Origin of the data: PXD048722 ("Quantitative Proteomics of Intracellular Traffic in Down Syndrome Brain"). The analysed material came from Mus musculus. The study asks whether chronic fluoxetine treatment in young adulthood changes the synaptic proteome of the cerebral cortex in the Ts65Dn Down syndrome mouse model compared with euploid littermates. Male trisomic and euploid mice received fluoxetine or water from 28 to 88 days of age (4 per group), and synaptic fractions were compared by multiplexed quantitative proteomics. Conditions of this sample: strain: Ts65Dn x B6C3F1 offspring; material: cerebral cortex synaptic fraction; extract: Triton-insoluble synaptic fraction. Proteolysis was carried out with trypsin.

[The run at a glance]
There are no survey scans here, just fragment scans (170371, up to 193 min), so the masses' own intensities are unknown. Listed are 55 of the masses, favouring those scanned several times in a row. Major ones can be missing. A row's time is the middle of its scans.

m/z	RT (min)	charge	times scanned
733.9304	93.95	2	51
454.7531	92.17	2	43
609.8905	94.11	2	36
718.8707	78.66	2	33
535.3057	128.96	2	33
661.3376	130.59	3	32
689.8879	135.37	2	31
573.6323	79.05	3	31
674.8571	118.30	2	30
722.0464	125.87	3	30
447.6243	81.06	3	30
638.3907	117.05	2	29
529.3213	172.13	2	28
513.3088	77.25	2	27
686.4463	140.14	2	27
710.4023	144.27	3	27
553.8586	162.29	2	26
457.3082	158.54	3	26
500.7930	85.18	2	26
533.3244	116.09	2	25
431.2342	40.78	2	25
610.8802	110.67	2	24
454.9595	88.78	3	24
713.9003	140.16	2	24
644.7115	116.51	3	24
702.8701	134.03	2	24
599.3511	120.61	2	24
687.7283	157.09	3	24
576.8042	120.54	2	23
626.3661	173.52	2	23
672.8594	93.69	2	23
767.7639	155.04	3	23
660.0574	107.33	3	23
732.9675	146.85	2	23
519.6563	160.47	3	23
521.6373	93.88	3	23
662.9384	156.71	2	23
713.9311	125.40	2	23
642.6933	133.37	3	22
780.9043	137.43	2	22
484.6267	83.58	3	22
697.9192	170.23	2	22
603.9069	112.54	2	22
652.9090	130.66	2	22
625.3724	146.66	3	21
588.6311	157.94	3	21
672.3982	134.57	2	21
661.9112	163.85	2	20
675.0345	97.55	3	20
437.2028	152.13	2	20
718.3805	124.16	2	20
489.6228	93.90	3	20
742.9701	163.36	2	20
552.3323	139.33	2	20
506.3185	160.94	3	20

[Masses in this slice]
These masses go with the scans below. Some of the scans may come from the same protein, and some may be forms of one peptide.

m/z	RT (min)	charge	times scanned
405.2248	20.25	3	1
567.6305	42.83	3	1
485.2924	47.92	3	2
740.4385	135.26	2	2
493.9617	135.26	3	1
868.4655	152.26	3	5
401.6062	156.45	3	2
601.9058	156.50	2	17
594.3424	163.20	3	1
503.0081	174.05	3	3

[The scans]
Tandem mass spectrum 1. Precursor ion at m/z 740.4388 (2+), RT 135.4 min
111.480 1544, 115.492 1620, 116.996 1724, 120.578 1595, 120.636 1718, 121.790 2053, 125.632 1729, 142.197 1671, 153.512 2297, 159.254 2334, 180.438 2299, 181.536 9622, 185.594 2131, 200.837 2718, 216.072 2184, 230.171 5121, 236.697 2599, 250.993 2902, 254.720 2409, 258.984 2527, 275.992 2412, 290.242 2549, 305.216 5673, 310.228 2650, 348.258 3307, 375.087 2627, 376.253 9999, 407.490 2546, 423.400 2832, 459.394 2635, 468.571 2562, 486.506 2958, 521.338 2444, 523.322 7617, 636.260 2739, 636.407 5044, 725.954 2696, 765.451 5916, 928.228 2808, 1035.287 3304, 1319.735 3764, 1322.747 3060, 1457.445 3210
Best match: [+304.2071]-AFLEK[+304.2071]TY - 0.90
Ion assignments:
m/z 376.253: b1
m/z 523.322: b2
m/z 765.451: b4
m/z 305.216: whole tag
m/z 636.407: b3
m/z 348.258: a1

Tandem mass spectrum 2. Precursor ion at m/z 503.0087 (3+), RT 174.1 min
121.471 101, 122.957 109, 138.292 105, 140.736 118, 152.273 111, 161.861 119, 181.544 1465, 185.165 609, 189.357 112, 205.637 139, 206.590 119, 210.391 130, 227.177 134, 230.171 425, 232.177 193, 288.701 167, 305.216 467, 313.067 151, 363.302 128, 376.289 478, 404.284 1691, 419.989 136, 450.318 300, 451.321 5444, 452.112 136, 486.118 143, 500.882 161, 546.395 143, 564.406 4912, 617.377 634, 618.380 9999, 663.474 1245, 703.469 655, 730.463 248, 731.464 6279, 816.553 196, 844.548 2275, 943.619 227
Best match: [+304.2071]-VVDLLVIK[+304.2071] - 0.99
Ion assignments:
m/z 618.380: b3
m/z 731.464: b4
m/z 451.321: y1
m/z 564.406: y2
m/z 844.548: b5
m/z 404.284: b1
m/z 663.474: y3
m/z 703.469: a4
m/z 376.289: a1
m/z 305.216: whole tag
m/z 943.619: b6
m/z 816.553: a5
m/z 546.395: y2-H2O
m/z 227.177: int(LL)

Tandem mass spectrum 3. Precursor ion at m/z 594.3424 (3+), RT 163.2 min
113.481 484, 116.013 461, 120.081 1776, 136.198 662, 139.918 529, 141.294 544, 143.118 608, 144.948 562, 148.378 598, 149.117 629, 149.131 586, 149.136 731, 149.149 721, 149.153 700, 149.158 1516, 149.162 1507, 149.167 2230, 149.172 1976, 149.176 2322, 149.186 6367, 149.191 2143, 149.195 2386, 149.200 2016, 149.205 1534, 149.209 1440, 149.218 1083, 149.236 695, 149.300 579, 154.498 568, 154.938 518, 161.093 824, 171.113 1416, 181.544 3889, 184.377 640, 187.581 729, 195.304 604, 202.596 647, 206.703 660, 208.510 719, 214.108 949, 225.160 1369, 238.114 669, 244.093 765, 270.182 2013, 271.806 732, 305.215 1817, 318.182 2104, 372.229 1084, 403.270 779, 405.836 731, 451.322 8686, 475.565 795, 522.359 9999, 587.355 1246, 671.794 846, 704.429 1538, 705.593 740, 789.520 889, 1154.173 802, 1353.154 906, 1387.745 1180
Best match: LGVLGFLSTGDQAAK[+304.2071] - 0.85; anything else - 0.15
Ion assignments:
m/z 522.359: y2
m/z 451.322: y1
m/z 318.182: int(LGF)
m/z 270.182: b3
m/z 305.215: whole tag
m/z 120.081: imm. F
m/z 704.429: y4-NH3
m/z 171.113: b2
m/z 587.355: b6
m/z 143.118: a2

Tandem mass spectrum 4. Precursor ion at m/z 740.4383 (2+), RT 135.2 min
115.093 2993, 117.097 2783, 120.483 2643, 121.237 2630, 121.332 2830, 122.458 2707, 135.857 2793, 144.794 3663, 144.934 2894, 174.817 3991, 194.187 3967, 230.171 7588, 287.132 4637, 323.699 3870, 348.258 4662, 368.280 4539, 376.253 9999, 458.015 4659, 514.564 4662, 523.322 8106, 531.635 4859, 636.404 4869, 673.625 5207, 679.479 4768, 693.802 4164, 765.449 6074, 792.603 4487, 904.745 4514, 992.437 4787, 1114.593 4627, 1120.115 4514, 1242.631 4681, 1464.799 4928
The same precursor as scan 1 and at about the same time. The peaks in common include that scan's b1, b2, b3 and b4.
Best match: [+304.2071]-AFLEK[+304.2071]TY - 0.90
Ion assignments:
m/z 376.253: b1
m/z 523.322: b2
m/z 765.449: b4
m/z 636.404: b3
m/z 348.258: a1

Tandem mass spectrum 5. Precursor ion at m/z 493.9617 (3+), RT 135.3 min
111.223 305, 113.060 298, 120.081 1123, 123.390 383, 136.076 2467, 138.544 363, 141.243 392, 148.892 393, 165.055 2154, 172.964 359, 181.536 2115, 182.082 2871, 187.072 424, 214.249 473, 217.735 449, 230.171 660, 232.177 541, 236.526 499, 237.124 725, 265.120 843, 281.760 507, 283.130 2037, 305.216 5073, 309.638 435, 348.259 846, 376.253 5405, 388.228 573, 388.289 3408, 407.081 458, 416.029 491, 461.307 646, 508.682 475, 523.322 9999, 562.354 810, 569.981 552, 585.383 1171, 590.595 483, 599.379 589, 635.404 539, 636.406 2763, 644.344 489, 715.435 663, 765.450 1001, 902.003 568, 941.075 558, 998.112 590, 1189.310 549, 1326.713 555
The same neutral mass as scan 1, at another charge and at about the same time. The peaks in common include that scan's b1, b2, b3 and b4.
Best match: [+304.2071]-AFLEK[+304.2071]TY - 0.99
Ion assignments:
m/z 523.322: b2
m/z 376.253: b1
m/z 305.216: whole tag
m/z 182.082: y1
m/z 636.406: b3
m/z 136.076: imm. Y
m/z 283.130: y2
m/z 120.081: imm. F
m/z 765.450: b4
m/z 348.259: a1
m/z 265.120: y2-H2O
m/z 562.354: int(EK[+304.2071])
m/z 715.435: y3
m/z 599.379: b5++

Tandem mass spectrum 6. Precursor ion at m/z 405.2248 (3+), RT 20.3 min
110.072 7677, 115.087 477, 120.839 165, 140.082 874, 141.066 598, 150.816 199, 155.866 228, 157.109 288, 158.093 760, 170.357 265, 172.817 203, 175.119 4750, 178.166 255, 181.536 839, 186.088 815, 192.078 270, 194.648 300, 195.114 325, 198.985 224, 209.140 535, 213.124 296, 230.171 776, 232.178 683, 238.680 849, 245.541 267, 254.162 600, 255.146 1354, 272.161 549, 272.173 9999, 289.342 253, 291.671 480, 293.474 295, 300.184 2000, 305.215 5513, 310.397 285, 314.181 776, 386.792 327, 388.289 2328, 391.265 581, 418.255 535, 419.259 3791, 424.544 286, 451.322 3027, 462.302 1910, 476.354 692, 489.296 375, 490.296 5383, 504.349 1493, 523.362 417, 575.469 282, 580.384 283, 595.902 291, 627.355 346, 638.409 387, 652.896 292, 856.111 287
Best match: [+304.2071]-NAHVTDPR - 0.85; anything else - 0.15
Ion assignments:
m/z 272.173: y2
m/z 110.072: imm. H
m/z 305.215: whole tag
m/z 490.296: b2
m/z 175.119: y1
m/z 419.259: b1
m/z 462.302: a2
m/z 255.146: y2-NH3
m/z 314.181: b3++
m/z 158.093: y1-NH3
m/z 254.162: y2-H2O
m/z 391.265: a1
m/z 627.355: b3
m/z 157.109: y1-H2O

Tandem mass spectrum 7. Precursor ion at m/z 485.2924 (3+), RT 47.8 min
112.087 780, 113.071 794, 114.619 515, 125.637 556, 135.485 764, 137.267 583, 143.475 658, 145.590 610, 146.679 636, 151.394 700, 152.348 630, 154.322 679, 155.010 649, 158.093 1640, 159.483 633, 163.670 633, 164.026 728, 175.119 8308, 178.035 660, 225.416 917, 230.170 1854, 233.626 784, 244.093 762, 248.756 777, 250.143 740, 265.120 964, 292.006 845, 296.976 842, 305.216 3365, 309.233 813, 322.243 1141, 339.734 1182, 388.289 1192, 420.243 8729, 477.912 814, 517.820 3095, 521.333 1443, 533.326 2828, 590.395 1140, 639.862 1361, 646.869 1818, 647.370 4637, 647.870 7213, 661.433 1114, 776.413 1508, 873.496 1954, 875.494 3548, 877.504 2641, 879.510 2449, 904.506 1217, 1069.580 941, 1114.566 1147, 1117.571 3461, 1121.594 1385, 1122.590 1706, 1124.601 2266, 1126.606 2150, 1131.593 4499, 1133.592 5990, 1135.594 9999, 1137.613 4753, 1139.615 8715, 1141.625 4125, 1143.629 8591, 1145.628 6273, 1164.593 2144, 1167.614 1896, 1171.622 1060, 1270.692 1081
Best match: [+304.2071]-DLNEAK[+304.2071]R - 0.90
Ion assignments:
m/z 420.243: b1
m/z 175.119: y1
m/z 647.370: b3
m/z 305.216: whole tag
m/z 517.820: y6++
m/z 533.326: b2
m/z 158.093: y1-NH3
m/z 776.413: b4
m/z 339.734: y3++
m/z 590.395: y2-NH3
m/z 661.433: y3-NH3
m/z 112.087: imm. R-NH3

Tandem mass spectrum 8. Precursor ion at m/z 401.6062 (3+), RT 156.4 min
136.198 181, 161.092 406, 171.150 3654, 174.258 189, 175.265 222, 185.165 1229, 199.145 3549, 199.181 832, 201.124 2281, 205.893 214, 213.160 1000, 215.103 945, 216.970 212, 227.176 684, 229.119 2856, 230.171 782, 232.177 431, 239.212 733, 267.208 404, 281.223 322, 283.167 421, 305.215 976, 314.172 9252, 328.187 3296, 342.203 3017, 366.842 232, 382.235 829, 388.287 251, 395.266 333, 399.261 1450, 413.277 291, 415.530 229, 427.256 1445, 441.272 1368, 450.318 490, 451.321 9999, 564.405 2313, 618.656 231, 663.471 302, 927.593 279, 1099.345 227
Compared with scan 2, the neutral mass is about 304.21 Da lighter. Recurring here: scan 2's y1, y2 and y3. Moved by the same mass: that scan's b3 to 314.172, b4 to 427.256.
Best match: VVDLLVIK[+304.2071] - 0.99
Ion assignments:
m/z 451.321: y1
m/z 314.172: b3
m/z 171.150: a2
m/z 199.145: b2
m/z 328.187: int(VDL)
m/z 342.203: int(DLL)
m/z 229.119: int(DL)
m/z 564.405: y2
m/z 201.124: int(DL-CO)
m/z 399.261: a4
m/z 427.256: b4
m/z 441.272: int(VDLL)
m/z 185.165: int(LV-CO)
m/z 213.160: int(LV)
m/z 305.215: whole tag
m/z 215.103: int(VD)
m/z 199.181: int(LL-CO)
m/z 227.176: int(LL)
m/z 663.471: y3

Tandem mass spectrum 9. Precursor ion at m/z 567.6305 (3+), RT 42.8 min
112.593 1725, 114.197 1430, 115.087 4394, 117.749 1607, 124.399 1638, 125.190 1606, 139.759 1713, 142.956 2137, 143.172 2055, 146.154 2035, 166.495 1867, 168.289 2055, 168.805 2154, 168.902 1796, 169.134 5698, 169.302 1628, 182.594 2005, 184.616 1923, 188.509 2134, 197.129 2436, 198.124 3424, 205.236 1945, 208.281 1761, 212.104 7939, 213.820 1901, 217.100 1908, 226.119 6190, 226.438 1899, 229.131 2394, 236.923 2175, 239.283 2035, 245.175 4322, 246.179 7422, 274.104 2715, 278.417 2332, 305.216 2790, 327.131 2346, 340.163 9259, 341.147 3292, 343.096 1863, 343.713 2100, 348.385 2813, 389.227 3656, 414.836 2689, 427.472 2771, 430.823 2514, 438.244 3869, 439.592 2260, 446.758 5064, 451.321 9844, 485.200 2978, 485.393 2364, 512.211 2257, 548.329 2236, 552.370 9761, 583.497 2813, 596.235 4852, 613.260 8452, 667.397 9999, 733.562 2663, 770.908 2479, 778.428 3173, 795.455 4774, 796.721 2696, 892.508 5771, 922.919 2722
Best match: TGDPNQPVPQDTK[+304.2071] - 0.99
Ion assignments:
m/z 667.397: y3
m/z 451.321: y1
m/z 552.370: y2
m/z 340.163: int(PNQ)
m/z 613.260: b6
m/z 892.508: y5
m/z 446.758: y5++
m/z 596.235: b6-NH3
m/z 795.455: y4
m/z 438.244: y5-NH3++
m/z 389.227: y4-H2O++
m/z 341.147: int(PQD)
m/z 778.428: y4-NH3
m/z 485.200: b5
m/z 305.216: whole tag
m/z 274.104: b3
m/z 327.131: int(DPN)

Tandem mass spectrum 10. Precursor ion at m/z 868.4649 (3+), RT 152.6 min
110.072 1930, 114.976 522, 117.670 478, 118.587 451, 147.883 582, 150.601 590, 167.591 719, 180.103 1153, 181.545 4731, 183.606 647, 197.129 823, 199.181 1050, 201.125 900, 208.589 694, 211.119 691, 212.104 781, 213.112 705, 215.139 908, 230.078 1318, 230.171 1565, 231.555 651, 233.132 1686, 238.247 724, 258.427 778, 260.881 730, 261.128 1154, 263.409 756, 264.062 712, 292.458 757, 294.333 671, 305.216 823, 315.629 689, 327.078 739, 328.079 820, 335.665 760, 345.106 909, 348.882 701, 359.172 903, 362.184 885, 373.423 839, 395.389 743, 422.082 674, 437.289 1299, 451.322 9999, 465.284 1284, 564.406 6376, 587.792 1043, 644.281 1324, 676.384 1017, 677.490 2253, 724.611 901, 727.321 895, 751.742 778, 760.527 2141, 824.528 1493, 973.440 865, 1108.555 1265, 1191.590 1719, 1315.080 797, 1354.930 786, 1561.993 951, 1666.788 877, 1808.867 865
Best match: not identified

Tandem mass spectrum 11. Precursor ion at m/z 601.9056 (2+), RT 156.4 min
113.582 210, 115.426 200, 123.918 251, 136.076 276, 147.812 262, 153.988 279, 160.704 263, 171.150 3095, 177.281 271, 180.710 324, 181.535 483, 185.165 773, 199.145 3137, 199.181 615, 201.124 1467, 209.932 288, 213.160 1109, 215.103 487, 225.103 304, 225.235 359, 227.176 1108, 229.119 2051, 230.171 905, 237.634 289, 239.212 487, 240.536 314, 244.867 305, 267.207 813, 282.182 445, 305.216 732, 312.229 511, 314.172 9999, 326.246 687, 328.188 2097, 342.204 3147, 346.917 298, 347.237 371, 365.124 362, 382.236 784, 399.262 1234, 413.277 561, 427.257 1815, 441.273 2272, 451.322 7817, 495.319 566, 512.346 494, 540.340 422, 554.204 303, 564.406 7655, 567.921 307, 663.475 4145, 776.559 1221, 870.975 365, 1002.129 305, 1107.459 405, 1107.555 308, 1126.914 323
The same neutral mass as scan 8, at another charge and at about the same time. Shared peaks include scan 8's b2, b3, b4, y1, y2 and y3.
Best match: VVDLLVIK[+304.2071] - 0.99
Ion assignments:
m/z 314.172: b3
m/z 451.322: y1
m/z 564.406: y2
m/z 663.475: y3
m/z 342.204: int(DLL)
m/z 199.145: b2
m/z 171.150: a2
m/z 441.273: int(VDLL)
m/z 328.188: int(VDL)
m/z 229.119: int(DL)
m/z 427.257: b4
m/z 201.124: int(DL-CO)
m/z 399.262: a4
m/z 776.559: y4
m/z 213.160: int(LV)
m/z 227.176: int(LL)
m/z 185.165: int(LV-CO)
m/z 305.216: whole tag
m/z 326.246: int(LLV)
m/z 199.181: int(LL-CO)
m/z 512.346: a5
m/z 215.103: int(VD)
m/z 540.340: b5

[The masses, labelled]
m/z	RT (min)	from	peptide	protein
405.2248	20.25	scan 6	[+304.2071]-NAHVTDPR	Ndufa6
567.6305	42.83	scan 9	TGDPNQPVPQDTK[+304.2071]	Nlgn1 (or a close relative)
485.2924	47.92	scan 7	[+304.2071]-DLNEAK[+304.2071]R	Ndufa6
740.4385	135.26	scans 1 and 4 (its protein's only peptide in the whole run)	[+304.2071]-AFLEK[+304.2071]TY	Acp1 (rests on one peptide)
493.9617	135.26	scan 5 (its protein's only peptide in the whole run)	[+304.2071]-AFLEK[+304.2071]TY	Acp1 (rests on one peptide)
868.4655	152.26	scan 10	unassigned	-
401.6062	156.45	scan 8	VVDLLVIK[+304.2071]	Ndufa6
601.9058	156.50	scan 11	VVDLLVIK[+304.2071]	Ndufa6
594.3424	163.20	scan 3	LGVLGFLSTGDQAAK[+304.2071]	Nlgn1 (or a close relative)
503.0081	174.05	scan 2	[+304.2071]-VVDLLVIK[+304.2071]	Ndufa6

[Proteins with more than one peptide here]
- Scans 2, 6, 7, 8 and 11: 3 peptides of NADH dehydrogenase [ubiquinone] 1 alpha subcomplex subunit 6 (Ndufa6, Q9CQZ5). These scans cover residues 27-33 and 73-88 of its 131 residues.
- Scans 3 and 9: 2 peptides of Neuroligin-1 (Nlgn1, Q99K10). These scans cover residues 232-246 and 569-581 of its 843 residues. Each could also come from a close relative.